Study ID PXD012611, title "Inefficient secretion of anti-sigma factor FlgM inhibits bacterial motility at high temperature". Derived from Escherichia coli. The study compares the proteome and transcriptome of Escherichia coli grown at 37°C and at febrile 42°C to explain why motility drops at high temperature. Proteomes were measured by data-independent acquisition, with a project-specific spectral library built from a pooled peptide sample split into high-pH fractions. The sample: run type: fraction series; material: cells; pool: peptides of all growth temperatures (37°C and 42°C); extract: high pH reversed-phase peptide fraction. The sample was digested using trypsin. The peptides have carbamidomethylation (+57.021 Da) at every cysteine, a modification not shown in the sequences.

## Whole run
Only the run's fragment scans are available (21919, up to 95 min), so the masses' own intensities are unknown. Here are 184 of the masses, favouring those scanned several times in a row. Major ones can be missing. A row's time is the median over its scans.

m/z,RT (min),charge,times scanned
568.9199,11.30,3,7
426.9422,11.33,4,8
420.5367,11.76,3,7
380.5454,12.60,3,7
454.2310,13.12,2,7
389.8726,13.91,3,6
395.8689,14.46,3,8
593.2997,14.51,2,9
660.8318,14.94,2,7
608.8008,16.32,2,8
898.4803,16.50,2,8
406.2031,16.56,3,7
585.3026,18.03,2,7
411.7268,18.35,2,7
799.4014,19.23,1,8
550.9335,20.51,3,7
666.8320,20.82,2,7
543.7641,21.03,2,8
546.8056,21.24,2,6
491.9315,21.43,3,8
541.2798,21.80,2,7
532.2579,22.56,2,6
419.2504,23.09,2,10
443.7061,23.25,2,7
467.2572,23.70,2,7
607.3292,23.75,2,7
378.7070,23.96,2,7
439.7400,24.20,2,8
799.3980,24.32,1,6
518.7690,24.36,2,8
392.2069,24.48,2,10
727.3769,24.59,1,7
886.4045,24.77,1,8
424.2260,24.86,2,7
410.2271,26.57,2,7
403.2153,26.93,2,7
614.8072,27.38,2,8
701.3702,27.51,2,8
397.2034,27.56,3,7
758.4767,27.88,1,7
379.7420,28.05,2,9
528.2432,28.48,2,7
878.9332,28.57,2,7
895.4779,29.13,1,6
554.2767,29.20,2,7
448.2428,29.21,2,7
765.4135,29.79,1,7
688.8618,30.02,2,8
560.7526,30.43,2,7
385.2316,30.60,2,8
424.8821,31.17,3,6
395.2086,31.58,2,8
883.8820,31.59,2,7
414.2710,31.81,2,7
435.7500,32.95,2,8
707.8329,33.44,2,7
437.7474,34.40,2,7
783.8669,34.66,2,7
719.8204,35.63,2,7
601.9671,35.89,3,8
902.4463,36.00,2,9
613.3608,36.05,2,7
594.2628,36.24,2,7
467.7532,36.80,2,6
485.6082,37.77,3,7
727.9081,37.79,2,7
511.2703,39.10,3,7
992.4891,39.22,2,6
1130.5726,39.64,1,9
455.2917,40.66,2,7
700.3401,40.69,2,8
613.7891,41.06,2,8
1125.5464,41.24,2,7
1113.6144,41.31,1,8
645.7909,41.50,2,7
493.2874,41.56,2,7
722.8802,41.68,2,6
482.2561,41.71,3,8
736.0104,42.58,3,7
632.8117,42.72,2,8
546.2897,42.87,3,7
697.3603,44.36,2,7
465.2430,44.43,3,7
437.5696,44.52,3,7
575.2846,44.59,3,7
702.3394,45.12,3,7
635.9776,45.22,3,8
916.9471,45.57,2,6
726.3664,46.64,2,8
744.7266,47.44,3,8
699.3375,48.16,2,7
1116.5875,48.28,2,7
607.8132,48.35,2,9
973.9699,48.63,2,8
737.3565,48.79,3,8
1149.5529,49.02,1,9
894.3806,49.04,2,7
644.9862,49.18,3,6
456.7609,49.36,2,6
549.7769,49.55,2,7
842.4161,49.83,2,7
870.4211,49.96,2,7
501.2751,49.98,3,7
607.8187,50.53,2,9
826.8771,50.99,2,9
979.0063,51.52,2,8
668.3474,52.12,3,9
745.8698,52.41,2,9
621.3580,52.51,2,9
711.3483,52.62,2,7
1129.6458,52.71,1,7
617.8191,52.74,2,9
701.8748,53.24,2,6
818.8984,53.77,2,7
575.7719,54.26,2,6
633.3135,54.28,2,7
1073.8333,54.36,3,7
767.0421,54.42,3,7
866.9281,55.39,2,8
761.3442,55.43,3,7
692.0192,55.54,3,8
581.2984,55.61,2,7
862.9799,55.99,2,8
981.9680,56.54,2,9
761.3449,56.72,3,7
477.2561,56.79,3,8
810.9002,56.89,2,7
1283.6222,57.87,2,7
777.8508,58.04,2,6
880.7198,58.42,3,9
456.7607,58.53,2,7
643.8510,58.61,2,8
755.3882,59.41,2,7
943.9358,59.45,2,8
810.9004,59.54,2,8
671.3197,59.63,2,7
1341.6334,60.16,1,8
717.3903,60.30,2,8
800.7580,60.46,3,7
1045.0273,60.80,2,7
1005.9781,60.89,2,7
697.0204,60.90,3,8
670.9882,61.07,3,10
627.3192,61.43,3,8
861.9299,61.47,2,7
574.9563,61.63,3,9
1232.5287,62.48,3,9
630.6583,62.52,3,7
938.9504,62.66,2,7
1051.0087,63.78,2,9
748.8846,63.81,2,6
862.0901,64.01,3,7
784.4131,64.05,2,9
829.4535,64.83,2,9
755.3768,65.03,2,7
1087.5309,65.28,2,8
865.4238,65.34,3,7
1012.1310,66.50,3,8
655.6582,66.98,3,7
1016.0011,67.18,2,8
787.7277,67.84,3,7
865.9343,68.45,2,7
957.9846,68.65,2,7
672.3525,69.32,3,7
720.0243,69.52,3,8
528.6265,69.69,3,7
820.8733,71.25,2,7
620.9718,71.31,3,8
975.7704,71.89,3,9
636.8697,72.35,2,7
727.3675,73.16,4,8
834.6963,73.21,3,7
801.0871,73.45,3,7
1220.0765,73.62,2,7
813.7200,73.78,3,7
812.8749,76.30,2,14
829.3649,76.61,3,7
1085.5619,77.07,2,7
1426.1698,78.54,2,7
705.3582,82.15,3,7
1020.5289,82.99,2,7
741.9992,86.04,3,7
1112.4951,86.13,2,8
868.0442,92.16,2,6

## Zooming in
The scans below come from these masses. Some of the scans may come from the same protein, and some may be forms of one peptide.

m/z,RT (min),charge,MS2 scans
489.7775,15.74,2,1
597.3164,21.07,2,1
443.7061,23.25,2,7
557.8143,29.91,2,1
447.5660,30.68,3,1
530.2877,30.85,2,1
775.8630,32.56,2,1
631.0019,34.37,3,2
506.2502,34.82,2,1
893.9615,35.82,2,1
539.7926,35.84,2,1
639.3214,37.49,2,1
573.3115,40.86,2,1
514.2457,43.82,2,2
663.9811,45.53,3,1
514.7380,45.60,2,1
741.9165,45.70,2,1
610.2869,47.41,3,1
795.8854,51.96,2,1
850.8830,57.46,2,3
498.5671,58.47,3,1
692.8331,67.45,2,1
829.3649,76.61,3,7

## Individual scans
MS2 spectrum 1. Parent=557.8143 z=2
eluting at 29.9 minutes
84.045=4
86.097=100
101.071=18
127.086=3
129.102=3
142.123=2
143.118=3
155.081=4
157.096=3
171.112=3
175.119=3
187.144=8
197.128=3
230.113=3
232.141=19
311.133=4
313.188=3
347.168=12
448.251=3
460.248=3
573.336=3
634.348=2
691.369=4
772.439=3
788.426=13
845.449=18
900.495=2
Peptide call: LTQAQLIN[+0.9840]GR [99%]
Protein: Uncharacterized protein YaiL (yaiL, P51024)
Ions assigned: 84.045 imm Q-NH3, 86.097 imm L/I, 101.071 imm Q, 175.119 y1, 187.144 a2, 197.128 b2-H2O, 230.113 internal TQ, 232.141 y2, 313.188 internal AQL, 347.168 y3, 460.248 y4, 573.336 y5, 772.439 y7, 900.495 y8

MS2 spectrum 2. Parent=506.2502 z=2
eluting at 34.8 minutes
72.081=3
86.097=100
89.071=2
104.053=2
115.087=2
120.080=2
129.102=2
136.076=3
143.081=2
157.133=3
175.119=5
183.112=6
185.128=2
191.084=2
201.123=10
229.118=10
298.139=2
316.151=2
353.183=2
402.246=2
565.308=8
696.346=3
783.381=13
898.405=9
Peptide call: IDSMYNLR [99%]
Protein: HTH-type transcriptional regulator KdgR (kdgR, P76268)
Ions assigned: 86.097 imm L/I, 104.053 imm M, 136.076 imm Y, 175.119 y1, 201.123 a2, 229.118 b2, 298.139 b3-H2O, 316.151 b3, 402.246 y3, 565.308 y4, 696.346 y5, 783.381 y6, 898.405 y7

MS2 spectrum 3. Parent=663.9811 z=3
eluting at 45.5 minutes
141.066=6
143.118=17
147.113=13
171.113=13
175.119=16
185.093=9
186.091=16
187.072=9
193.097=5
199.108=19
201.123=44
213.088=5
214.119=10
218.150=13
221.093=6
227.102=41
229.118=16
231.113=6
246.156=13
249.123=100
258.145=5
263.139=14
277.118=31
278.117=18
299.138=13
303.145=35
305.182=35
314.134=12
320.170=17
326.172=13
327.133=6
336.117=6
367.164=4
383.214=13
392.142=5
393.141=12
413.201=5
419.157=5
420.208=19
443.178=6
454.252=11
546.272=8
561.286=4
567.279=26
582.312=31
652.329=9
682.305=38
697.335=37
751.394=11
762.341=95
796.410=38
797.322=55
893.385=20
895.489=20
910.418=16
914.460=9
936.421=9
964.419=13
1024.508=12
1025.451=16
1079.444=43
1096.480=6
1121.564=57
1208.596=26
Peptide call: FEDGYGLSPEVVDQAHAR [99%]
Protein: Single-stranded-DNA-specific exonuclease RecJ (recJ, P21893)
Ions assigned: 175.119 y1, 246.156 y2, 249.123 a2, 258.145 internal GLS, 277.118 b2, 314.134 internal SPE, 326.172 internal PEV, 336.117 internal DGY, 383.214 y3, 392.142 b3, 393.141 internal DGYG, 413.201 internal SPEV, 454.252 y4, 561.286 y10^2, 582.312 y5, 652.329 y12-H2O^2, 697.335 y6, 796.410 y7, 895.489 y8, 1024.508 y9, 1121.564 y10, 1208.596 y11
Likely also present: YRPETDMADLDNFDSAK (3+), giving 147.113 y1, 218.150 y2, 305.182 y3, 320.170 b2, 420.208 y4, 567.279 y5, 762.341 b6, 893.385 b7, 964.419 b8, 1079.444 b9

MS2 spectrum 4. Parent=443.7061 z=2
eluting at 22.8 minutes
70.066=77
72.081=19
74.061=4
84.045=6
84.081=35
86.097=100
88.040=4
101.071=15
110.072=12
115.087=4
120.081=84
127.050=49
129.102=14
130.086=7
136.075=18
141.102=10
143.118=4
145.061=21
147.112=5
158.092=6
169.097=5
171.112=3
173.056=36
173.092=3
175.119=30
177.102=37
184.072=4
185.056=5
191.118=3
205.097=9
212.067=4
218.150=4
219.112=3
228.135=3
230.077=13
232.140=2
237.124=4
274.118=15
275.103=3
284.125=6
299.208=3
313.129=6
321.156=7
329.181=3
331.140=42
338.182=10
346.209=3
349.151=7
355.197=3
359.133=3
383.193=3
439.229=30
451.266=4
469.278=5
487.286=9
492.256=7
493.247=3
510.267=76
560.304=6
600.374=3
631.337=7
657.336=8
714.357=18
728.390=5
Peptide call: GSFEFSGR [80%]
Protein: Protein AsmA (asmA, P28249), if the peptide is right
Ions assigned: 84.045 imm E-H2O, 120.081 imm F, 127.050 b2-H2O, 145.061 b2, 158.092 y1-NH3, 175.119 y1, 232.140 y2, 274.118 b3-H2O

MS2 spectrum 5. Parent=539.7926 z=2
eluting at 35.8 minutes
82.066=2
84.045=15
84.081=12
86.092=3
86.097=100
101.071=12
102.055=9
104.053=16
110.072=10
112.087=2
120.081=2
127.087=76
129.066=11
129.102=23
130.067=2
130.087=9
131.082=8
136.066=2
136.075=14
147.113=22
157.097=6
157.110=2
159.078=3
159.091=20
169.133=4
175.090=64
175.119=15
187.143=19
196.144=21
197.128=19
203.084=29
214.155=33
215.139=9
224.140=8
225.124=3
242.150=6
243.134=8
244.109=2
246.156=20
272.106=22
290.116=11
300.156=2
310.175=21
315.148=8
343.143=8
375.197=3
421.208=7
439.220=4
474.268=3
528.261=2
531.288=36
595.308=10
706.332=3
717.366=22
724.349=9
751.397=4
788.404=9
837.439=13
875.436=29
Peptide call: QILEGVEYK [99%]
Protein: HTH-type transcriptional regulator KdgR (kdgR, P76268)
Ions assigned: 84.045 imm E-H2O, 84.081 imm K-NH3, 86.097 imm L/I, 101.071 a1, 102.055 imm E, 129.102 y1-H2O, 130.087 y1-NH3, 136.075 imm Y, 147.113 y1, 214.155 a2, 224.140 b2-H2O, 225.124 b2-NH3, 242.150 b2, 300.156 internal LEG, 310.175 y2, 421.208 y3-H2O, 439.220 y3, 595.308 y5, 706.332 y6-H2O, 724.349 y6, 751.397 b7-H2O, 837.439 y7

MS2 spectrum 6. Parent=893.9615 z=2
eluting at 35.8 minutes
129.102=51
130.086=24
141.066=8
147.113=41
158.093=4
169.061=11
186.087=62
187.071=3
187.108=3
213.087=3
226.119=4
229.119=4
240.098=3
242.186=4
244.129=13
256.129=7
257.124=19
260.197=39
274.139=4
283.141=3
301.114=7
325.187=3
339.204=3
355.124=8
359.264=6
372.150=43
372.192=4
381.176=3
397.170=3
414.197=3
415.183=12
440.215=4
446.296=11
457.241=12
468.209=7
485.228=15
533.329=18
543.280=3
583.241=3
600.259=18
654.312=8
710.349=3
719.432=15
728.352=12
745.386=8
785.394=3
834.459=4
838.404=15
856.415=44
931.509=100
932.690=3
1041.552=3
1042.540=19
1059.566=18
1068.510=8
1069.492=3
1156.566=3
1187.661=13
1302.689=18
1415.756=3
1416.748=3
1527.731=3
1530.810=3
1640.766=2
Peptide call: ANADLDKQPDSVSSVLK [99%]
Protein: HTH-type transcriptional regulator KdgR (kdgR, P76268)
Ions assigned: 129.102 y1-H2O, 130.086 y1-NH3, 147.113 y1, 158.093 a2, 169.061 b2-NH3, 186.087 b2, 187.071 internal AD, 187.108 internal SV, 213.087 internal PD, 226.119 internal QP, 229.119 internal DL, 240.098 b3-NH3, 242.186 y2-H2O, 244.129 internal DK, 256.129 internal SVS-H2O, 257.124 b3, 260.197 y2, 274.139 internal SVS, 301.114 internal NAD, 355.124 b4-NH3, 359.264 y3, 372.150 b4, 414.197 internal NADL, 415.183 internal ADLD, 446.296 y4, 468.209 b5-NH3, 533.329 y5, 583.241 b6-NH3, 600.259 b6, 710.349 b7-H2O, 719.432 y7, 728.352 b7, 834.459 y8, 838.404 b8-H2O, 856.415 b8, 931.509 y9, 1041.552 y10-H2O, 1042.540 y10-NH3, 1059.566 y10, 1187.661 y11, 1302.689 y12, 1527.731 b15, 1530.810 y14

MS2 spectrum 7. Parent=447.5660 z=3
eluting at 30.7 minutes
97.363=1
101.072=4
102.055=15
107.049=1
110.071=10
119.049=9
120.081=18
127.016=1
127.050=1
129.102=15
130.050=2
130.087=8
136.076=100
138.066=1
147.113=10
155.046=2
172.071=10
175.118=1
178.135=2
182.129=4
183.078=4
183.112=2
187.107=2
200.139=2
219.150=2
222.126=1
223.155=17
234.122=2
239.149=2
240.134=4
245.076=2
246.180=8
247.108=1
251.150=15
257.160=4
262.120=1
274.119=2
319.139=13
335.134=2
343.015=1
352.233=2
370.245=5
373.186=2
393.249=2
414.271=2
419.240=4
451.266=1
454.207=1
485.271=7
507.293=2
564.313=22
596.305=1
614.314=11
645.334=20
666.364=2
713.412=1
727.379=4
Peptide call: KQIDEYGNFVK [99%]
Protein: Aspartate--tRNA ligase (aspS, Q8XCI7)
Ions assigned: 101.072 imm Q, 102.055 imm E, 120.081 b2-H2O^2, 129.102 y1-H2O, 130.087 y1-NH3, 136.076 imm Y, 147.113 y1, 172.071 internal GN, 234.122 internal NF-CO, 239.149 b2-H2O, 240.134 b2-NH3, 245.076 internal DE, 246.180 y2, 257.160 b2, 262.120 internal NF, 319.139 internal GNF, 335.134 internal YGN, 352.233 b3-H2O, 370.245 b3, 393.249 y3, 485.271 b4, 507.293 y4, 564.313 y5, 596.305 b5-H2O, 614.314 b5, 727.379 y6

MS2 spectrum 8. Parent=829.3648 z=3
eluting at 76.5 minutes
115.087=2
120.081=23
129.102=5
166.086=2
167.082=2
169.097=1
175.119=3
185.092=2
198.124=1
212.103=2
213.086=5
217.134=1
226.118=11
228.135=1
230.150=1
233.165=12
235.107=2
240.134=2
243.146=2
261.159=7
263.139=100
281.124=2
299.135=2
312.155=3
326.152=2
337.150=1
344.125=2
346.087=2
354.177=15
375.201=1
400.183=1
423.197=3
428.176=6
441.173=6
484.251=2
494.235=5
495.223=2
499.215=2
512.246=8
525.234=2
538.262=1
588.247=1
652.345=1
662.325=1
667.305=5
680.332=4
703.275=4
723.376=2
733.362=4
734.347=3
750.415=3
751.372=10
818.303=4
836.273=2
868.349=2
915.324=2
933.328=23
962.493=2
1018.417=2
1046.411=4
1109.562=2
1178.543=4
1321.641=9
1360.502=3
Peptide call: no confident match

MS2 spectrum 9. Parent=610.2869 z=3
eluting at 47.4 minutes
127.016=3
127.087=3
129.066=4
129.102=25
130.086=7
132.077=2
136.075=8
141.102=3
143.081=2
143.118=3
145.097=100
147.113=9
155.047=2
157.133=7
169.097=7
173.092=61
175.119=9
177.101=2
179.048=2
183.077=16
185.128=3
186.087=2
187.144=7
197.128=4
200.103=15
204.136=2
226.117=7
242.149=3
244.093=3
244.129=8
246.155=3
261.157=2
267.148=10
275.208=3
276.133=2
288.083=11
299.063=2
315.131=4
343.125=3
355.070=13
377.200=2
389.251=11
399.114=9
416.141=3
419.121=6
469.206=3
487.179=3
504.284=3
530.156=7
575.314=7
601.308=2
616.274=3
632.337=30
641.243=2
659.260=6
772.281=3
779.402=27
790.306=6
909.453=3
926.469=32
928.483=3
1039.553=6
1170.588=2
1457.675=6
Peptide call: TAAQDGDMIFFGADNKK [99%]
Protein: Aspartate--tRNA ligase (aspS, Q8XCI7)
Ions assigned: 129.066 internal GA, 129.102 y1-H2O, 130.086 y1-NH3, 143.081 internal AA, 145.097 a2, 147.113 y1, 173.092 b2, 200.103 internal AQ, 226.117 b3-H2O, 244.093 internal QD, 244.129 b3, 275.208 y2, 276.133 internal FGA, 288.083 internal DGD, 315.131 internal AQD, 389.251 y3, 416.141 internal QDGD, 419.121 internal DGDM, 469.206 b5-H2O, 504.284 y4, 575.314 y5, 632.337 y6, 641.243 b7-H2O, 659.260 b7, 772.281 b8-H2O, 779.402 y7, 790.306 b8, 909.453 y8-NH3, 926.469 y8, 1039.553 y9, 1170.588 y10, 1457.675 y13

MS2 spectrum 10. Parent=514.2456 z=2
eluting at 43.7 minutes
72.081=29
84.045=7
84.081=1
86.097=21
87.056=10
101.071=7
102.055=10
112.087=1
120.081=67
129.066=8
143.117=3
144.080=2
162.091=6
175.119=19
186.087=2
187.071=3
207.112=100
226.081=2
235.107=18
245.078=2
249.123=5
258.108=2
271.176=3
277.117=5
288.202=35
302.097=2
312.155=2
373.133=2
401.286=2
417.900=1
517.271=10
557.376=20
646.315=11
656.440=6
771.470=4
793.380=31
Peptide call: SFFENDLR [99%]
Protein: Phenylalanine--tRNA ligase alpha subunit (pheS, P08312)
Ions assigned: 84.045 imm E-H2O, 86.097 imm L/I, 87.056 imm N, 102.055 imm E, 112.087 imm R-NH3, 120.081 imm F, 175.119 y1, 207.112 a2, 235.107 b2, 249.123 internal FE-CO, 271.176 y2-NH3, 277.117 internal FE, 288.202 y2, 517.271 y4, 646.315 y5, 793.380 y6
Likely also present: AGENVGVLLR (2+), giving 129.066 b2, 258.108 b3, 401.286 y3, 557.376 y5, 656.440 y6

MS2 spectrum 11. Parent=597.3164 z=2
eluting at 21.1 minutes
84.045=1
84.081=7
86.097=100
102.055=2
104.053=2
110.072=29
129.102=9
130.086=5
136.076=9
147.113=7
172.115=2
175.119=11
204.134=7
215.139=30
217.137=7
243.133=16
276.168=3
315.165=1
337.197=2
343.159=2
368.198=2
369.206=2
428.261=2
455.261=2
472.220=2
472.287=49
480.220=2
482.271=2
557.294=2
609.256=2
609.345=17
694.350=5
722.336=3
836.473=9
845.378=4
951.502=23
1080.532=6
Peptide call: IEN[+0.9840]GGLHPVTR [99%]
Protein: Phenylalanine--tRNA ligase alpha subunit (pheS, P08312)
Ions assigned: 84.045 imm E-H2O, 86.097 imm L/I, 102.055 imm E, 110.072 imm H, 175.119 y1, 215.139 a2, 243.133 b2, 276.168 y2, 343.159 internal N[+0.9840]GGL, 455.261 y4-NH3, 472.287 y4, 609.345 y5, 836.473 y8, 951.502 y9, 1080.532 y10

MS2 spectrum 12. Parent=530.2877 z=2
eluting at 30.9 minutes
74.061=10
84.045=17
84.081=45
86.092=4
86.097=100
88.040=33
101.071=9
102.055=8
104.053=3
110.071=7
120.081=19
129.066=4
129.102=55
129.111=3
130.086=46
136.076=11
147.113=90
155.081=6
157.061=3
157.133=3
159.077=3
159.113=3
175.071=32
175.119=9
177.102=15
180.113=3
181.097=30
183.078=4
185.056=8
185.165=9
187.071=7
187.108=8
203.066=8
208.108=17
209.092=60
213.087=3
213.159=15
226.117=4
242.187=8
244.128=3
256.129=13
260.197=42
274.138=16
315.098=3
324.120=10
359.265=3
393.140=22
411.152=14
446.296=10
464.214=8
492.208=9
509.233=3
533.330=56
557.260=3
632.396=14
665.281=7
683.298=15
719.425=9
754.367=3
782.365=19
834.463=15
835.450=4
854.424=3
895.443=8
Compared with scan 6, this peptide measures about 727.35 Da lighter. Recurring here: that scan's y1, y2, y3, y4, y5, y7 and y8.
Peptide call: QPDSVSSVLK [99%]
Protein: HTH-type transcriptional regulator KdgR (kdgR, P76268)
Ions assigned: 84.045 imm Q-NH3, 84.081 imm K-NH3, 86.097 imm L/I, 88.040 imm D, 101.071 a1, 129.102 y1-H2O, 130.086 y1-NH3, 147.113 y1, 157.061 internal SS-H2O, 159.113 internal SV-CO, 175.071 internal SS, 185.056 internal DS-H2O, 185.165 internal VL-CO, 187.108 internal SV, 203.066 internal DS, 208.108 b2-H2O, 209.092 b2-NH3, 213.087 internal PD, 213.159 internal VL, 226.117 b2, 242.187 y2-H2O, 256.129 internal SVS-H2O, 260.197 y2, 274.138 internal SVS, 324.120 b3-NH3, 359.265 y3, 411.152 b4-NH3, 446.296 y4, 509.233 b5-H2O, 533.330 y5, 632.396 y6, 683.298 b7-H2O, 719.425 y7, 782.365 b8-H2O, 834.463 y8, 895.443 b9-H2O

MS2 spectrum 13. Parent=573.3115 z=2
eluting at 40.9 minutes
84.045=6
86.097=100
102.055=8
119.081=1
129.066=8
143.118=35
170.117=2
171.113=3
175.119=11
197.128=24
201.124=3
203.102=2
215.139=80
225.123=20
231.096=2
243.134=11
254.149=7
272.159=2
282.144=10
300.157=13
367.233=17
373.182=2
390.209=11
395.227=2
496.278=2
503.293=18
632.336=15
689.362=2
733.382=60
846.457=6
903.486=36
Peptide call: EIGITELSQR [99%]
Protein: HTH-type transcriptional regulator KdgR (kdgR, P76268)
Ions assigned: 84.045 imm E-H2O, 86.097 imm L/I, 102.055 a1, 143.118 internal IG-CO, 171.113 internal IG, 175.119 y1, 201.124 internal LS, 203.102 internal TE-CO, 215.139 a2, 225.123 b2-H2O, 231.096 internal TE, 243.134 b2, 272.159 a3, 282.144 b3-H2O, 300.157 b3, 373.182 y3-NH3, 390.209 y3, 395.227 b4-H2O, 496.278 b5-H2O, 503.293 y4, 632.336 y5, 733.382 y6, 903.486 y8

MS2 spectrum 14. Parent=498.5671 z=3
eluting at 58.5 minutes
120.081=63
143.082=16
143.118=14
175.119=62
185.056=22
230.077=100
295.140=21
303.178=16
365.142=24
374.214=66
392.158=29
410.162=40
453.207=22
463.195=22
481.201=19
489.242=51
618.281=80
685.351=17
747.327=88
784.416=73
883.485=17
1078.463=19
Peptide call: DNIFGSIEEDAQR [99%]
Protein: Poly(A) polymerase I (pcnB, P0ABF3)
Ions assigned: 120.081 imm F, 175.119 y1, 230.077 b2, 303.178 y2, 374.214 y3, 489.242 y4, 618.281 y5, 747.327 y6

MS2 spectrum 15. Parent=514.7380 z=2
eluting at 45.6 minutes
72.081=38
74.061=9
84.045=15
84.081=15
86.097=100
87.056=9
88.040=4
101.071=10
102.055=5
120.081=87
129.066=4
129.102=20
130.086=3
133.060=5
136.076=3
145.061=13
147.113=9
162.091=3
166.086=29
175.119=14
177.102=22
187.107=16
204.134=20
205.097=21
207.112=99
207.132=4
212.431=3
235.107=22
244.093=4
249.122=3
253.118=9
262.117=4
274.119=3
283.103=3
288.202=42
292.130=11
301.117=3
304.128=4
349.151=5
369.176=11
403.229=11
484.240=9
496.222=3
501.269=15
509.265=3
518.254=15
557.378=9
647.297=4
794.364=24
Relative to scan 10, the neutral mass is about 0.98 Da heavier. Recurring here: that scan's b2, y1 and y2. Shifted by that mass: scan 10's y4 to 518.254, y5 to 647.297, y6 to 794.364.
Peptide call: SFFEN[+0.9840]DLR [99%]
Protein: Phenylalanine--tRNA ligase alpha subunit (pheS, P08312)
Ions assigned: 84.045 imm E-H2O, 86.097 imm L/I, 88.040 imm D, 102.055 imm E, 120.081 imm F, 175.119 y1, 207.112 a2, 235.107 b2, 288.202 y2, 403.229 y3, 518.254 y4, 647.297 y5, 794.364 y6

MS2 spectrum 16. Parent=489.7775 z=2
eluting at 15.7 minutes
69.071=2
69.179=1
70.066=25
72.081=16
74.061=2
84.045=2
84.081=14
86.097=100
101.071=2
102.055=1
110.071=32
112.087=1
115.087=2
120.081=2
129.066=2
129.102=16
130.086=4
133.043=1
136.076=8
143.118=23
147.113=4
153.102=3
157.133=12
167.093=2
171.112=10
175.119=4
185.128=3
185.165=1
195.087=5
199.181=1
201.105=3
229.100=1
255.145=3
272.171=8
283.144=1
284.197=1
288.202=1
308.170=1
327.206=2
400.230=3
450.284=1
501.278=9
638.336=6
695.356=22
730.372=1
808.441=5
Peptide call: GLIGHTQPR [99%]
Protein: ATP-dependent RNA helicase HrpA (hrpA, P43329)
Ions assigned: 70.066 imm P, 74.061 imm T, 84.045 imm Q-NH3, 86.097 imm L/I, 101.071 imm Q, 110.071 imm H, 112.087 imm R-NH3, 143.118 a2, 153.102 b2-H2O, 167.093 internal GH-CO, 171.112 b2, 175.119 y1, 195.087 internal GH, 255.145 y2-NH3, 272.171 y2, 284.197 b3, 308.170 internal IGH, 400.230 y3, 501.278 y4, 638.336 y5, 695.356 y6, 808.441 y7

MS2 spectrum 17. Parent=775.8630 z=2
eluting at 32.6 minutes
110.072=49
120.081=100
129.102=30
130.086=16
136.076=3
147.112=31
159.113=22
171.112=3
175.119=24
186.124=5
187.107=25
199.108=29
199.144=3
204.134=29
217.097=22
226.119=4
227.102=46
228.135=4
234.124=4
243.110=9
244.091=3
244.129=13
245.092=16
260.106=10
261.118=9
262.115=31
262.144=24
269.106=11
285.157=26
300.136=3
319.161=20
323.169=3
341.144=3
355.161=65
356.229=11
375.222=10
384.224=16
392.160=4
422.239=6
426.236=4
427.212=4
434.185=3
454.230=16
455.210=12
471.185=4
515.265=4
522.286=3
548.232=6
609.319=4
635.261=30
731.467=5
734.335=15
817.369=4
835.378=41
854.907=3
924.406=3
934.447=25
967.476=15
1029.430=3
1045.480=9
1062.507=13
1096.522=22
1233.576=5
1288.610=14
Peptide call: SVMHEETQSFLDK [99%]
Protein: Universal stress protein C (uspC, P46888)
Ions assigned: 110.072 imm H, 120.081 imm F, 129.102 y1-H2O, 130.086 y1-NH3, 147.112 y1, 159.113 a2, 187.107 b2, 244.129 y2-H2O, 262.144 y2, 300.136 b3-H2O, 375.222 y3, 427.212 a4, 455.210 b4, 522.286 y4, 609.319 y5, 924.406 b8-H2O, 967.476 y8, 1029.430 b9, 1096.522 y9, 1233.576 y10

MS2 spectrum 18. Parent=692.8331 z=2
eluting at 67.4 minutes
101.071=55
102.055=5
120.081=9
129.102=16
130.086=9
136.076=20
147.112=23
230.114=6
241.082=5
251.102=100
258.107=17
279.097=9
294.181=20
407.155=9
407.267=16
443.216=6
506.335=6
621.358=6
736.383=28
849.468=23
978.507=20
Peptide call: DYQEIDDVLFK [99%]
Protein: Sugar phosphatase YbiV (ybiV, P75792)
Ions assigned: 101.071 imm Q, 102.055 imm E, 120.081 imm F, 129.102 y1-H2O, 130.086 y1-NH3, 136.076 imm Y, 147.112 y1, 230.114 internal QE-CO, 251.102 a2, 258.107 internal QE, 279.097 b2, 294.181 y2, 407.155 b3, 407.267 y3, 506.335 y4, 621.358 y5, 736.383 y6, 849.468 y7, 978.507 y8

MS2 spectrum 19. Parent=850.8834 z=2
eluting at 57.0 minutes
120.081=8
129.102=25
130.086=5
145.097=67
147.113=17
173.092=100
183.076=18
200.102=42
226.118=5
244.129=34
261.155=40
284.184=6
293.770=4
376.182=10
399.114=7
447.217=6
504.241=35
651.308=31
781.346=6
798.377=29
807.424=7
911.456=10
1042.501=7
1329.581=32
Against scan 9, this peptide measures about 128.09 Da lighter. Recurring here: that scan's b2, b3 and y1. Moved by the same mass: scan 9's y5 to 447.217 (y4 here), y6 to 504.241 (y5 here), y7 to 651.308 (y6 here), y8 to 798.377 (y7 here), y9 to 911.456 (y8 here).
Peptide call: TAAQDGDMIFFGADNK [99%]
Protein: Aspartate--tRNA ligase (aspS, Q8XCI7)
Ions assigned: 120.081 imm F, 129.102 y1-H2O, 130.086 y1-NH3, 145.097 a2, 147.113 y1, 173.092 b2, 200.102 internal AQ, 226.118 b3-H2O, 244.129 b3, 261.155 y2, 376.182 y3, 447.217 y4, 504.241 y5, 651.308 y6, 781.346 y7-NH3, 798.377 y7, 911.456 y8, 1042.501 y9, 1329.581 y12

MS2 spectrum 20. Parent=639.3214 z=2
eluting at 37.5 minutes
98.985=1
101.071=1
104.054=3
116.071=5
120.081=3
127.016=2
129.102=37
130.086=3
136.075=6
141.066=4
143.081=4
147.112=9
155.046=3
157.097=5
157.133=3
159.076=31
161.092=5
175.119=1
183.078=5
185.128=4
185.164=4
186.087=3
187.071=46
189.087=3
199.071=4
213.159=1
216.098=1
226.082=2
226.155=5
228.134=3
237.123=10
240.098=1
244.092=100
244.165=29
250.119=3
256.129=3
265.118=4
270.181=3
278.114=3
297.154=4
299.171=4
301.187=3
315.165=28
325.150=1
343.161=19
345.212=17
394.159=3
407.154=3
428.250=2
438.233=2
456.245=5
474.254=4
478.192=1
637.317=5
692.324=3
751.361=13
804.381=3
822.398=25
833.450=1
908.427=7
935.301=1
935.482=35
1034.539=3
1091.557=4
Peptide call: DAGVLANYETPK [99%]
Protein: Ribosomal RNA large subunit methyltransferase M (rlmM, P0ADR7)
Ions assigned: 129.102 y1-H2O, 130.086 y1-NH3, 136.075 imm Y, 147.112 y1, 157.097 internal GV, 157.133 internal LA-CO, 159.076 a2, 185.128 internal LA, 185.164 internal VL-CO, 186.087 internal AN, 187.071 b2, 213.159 internal VL, 216.098 a3, 226.082 b3-H2O, 226.155 y2-H2O, 228.134 internal AGV, 244.092 b3, 244.165 y2, 250.119 internal NY-CO, 270.181 internal GVL, 278.114 internal NY, 299.171 internal LAN, 315.165 a4, 325.150 b4-H2O, 343.161 b4, 345.212 y3, 394.159 internal YET, 407.154 internal NYE, 428.250 a5, 438.233 b5-H2O, 456.245 b5, 474.254 y4, 478.192 internal ANYE, 637.317 y5, 751.361 y6, 804.381 b8, 822.398 y7, 935.482 y8, 1034.539 y9

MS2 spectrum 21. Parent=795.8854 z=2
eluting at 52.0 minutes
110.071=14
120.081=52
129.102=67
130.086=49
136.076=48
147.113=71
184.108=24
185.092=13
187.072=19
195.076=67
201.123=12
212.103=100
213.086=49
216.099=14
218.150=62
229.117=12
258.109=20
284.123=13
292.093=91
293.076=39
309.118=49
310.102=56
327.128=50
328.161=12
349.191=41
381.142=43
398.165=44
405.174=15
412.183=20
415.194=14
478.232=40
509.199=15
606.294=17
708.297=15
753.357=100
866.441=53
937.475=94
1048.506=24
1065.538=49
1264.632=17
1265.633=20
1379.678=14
Peptide call: NPDAQQAIFQEMAK [99%]
Protein: ATP-dependent RNA helicase HrpA (hrpA, P43329)
Ions assigned: 120.081 imm F, 129.102 y1-H2O, 130.086 y1-NH3, 147.113 y1, 184.108 a2, 185.092 internal PD-CO, 187.072 internal DA, 195.076 b2-NH3, 201.123 y2-NH3, 212.103 b2, 213.086 internal PD, 218.150 y2, 258.109 internal QE, 284.123 internal PDA, 309.118 b3-H2O, 310.102 b3-NH3, 327.128 b3, 328.161 internal AQQ, 349.191 y3, 381.142 b4-NH3, 398.165 b4, 405.174 internal FQE, 412.183 internal PDAQ, 478.232 y4, 509.199 b5-NH3, 606.294 y5, 708.297 b7-NH3, 753.357 y6, 866.441 y7, 937.475 y8, 1048.506 y9-NH3, 1065.538 y9, 1264.632 y11, 1265.633 y11 M+1, 1379.678 y12

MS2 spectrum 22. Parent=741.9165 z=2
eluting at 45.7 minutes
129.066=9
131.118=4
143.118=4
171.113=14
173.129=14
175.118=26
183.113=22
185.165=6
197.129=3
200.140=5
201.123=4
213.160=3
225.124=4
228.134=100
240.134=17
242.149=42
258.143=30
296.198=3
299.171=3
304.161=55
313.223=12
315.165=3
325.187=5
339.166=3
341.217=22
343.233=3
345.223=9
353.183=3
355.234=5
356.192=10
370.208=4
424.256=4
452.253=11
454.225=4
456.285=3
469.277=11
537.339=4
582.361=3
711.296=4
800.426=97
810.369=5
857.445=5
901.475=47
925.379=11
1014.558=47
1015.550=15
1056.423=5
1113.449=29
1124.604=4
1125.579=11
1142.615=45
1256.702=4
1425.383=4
Peptide call: GAVIQLTPQTEAVR [99%]
Protein: Protein AsmA (asmA, P28249)
Ions assigned: 129.066 b2, 143.118 internal AV-CO, 171.113 internal AV, 175.118 y1, 185.165 internal VI-CO, 200.140 a3, 213.160 internal VI, 228.134 b3, 242.149 internal IQ, 313.223 a4, 341.217 b4, 345.223 y3, 355.234 internal IQL, 452.253 b5-NH3, 469.277 b5, 582.361 b6, 800.426 y7, 901.475 y8, 1014.558 y9, 1124.604 y10-H2O, 1125.579 y10-NH3, 1142.615 y10

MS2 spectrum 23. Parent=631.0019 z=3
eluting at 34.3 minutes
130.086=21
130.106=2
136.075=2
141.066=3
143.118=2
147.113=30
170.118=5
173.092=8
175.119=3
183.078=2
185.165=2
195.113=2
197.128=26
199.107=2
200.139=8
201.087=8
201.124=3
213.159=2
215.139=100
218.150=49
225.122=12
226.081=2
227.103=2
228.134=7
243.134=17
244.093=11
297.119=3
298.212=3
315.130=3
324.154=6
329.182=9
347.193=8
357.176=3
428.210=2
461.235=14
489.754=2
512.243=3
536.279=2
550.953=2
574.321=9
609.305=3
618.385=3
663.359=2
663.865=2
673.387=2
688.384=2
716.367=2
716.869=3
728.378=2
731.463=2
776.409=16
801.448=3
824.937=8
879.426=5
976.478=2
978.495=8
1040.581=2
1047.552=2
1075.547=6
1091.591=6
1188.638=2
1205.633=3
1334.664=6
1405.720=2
Peptide call: ELPPEERPAAGAVINEAK [99%]
Protein: Phenylalanine--tRNA ligase alpha subunit (pheS, P08312)
Ions assigned: 130.086 y1-NH3, 147.113 y1, 173.092 internal EA-CO, 183.078 internal EA-H2O, 185.165 internal VI-CO, 195.113 internal PP, 199.107 internal PE-CO, 200.139 y2-H2O, 201.087 internal EA, 201.124 y2-NH3, 213.159 internal VI, 215.139 a2, 218.150 y2, 225.122 b2-H2O, 226.081 internal NE-H2O, 227.103 internal PE, 228.134 internal IN, 243.134 b2, 244.093 internal NE, 297.119 internal NEA-H2O, 315.130 internal NEA, 324.154 internal PPE, 329.182 y3-H2O, 347.193 y3, 357.176 internal INE, 461.235 y4, 512.243 internal PEER, 574.321 y5, 663.359 y13^2, 663.865 y13^2 M+1, 673.387 y6, 776.409 y15^2, 801.448 y8, 824.937 y16^2, 1040.581 y11

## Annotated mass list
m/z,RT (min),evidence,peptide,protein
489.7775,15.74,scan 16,GLIGHTQPR,hrpA
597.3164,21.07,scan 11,IEN[+0.9840]GGLHPVTR,pheS
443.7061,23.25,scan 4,GSFEFSGR (uncertain),"asmA, if the peptide is right"
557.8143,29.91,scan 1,LTQAQLIN[+0.9840]GR,yaiL
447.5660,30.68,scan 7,KQIDEYGNFVK,aspS
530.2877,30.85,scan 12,QPDSVSSVLK,kdgR
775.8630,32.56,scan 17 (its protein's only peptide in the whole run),SVMHEETQSFLDK,uspC (rests on one peptide)
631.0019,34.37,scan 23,ELPPEERPAAGAVINEAK,pheS
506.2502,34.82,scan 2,IDSMYNLR,kdgR
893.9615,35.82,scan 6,ANADLDKQPDSVSSVLK,kdgR
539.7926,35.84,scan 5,QILEGVEYK,kdgR
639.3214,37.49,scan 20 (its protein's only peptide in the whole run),DAGVLANYETPK,rlmM (rests on one peptide)
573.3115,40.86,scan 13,EIGITELSQR,kdgR
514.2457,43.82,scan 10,SFFENDLR,pheS
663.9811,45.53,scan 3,FEDGYGLSPEVVDQAHAR,recJ
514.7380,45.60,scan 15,SFFEN[+0.9840]DLR,pheS
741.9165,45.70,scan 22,GAVIQLTPQTEAVR,asmA
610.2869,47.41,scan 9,TAAQDGDMIFFGADNKK,aspS
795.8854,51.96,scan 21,NPDAQQAIFQEMAK,hrpA
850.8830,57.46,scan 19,TAAQDGDMIFFGADNK,aspS
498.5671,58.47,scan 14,DNIFGSIEEDAQR,pcnB
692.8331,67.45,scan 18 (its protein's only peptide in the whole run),DYQEIDDVLFK,ybiV (rests on one peptide)
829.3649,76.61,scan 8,not assigned,-

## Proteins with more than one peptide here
- Scans 2, 5, 6, 12 and 13: 5 peptides of HTH-type transcriptional regulator KdgR (kdgR, P76268). These scans cover residues 2-18, 31-40, 124-131 and 162-170 of its 263 residues.
- Scans 7, 9 and 19: 3 peptides of Aspartate--tRNA ligase (aspS, Q8XCI7). These scans cover residues 332-342 and 384-400 of its 590 residues.
- Scans 10, 11, 15 and 23: 3 peptides of Phenylalanine--tRNA ligase alpha subunit (pheS, P08312). These scans cover residues 47-64, 101-111 and 314-321 of its 327 residues.
- Scans 16 and 21: 2 peptides of ATP-dependent RNA helicase HrpA (hrpA, P43329). These scans cover residues 39-52 and 123-131 of its 1300 residues.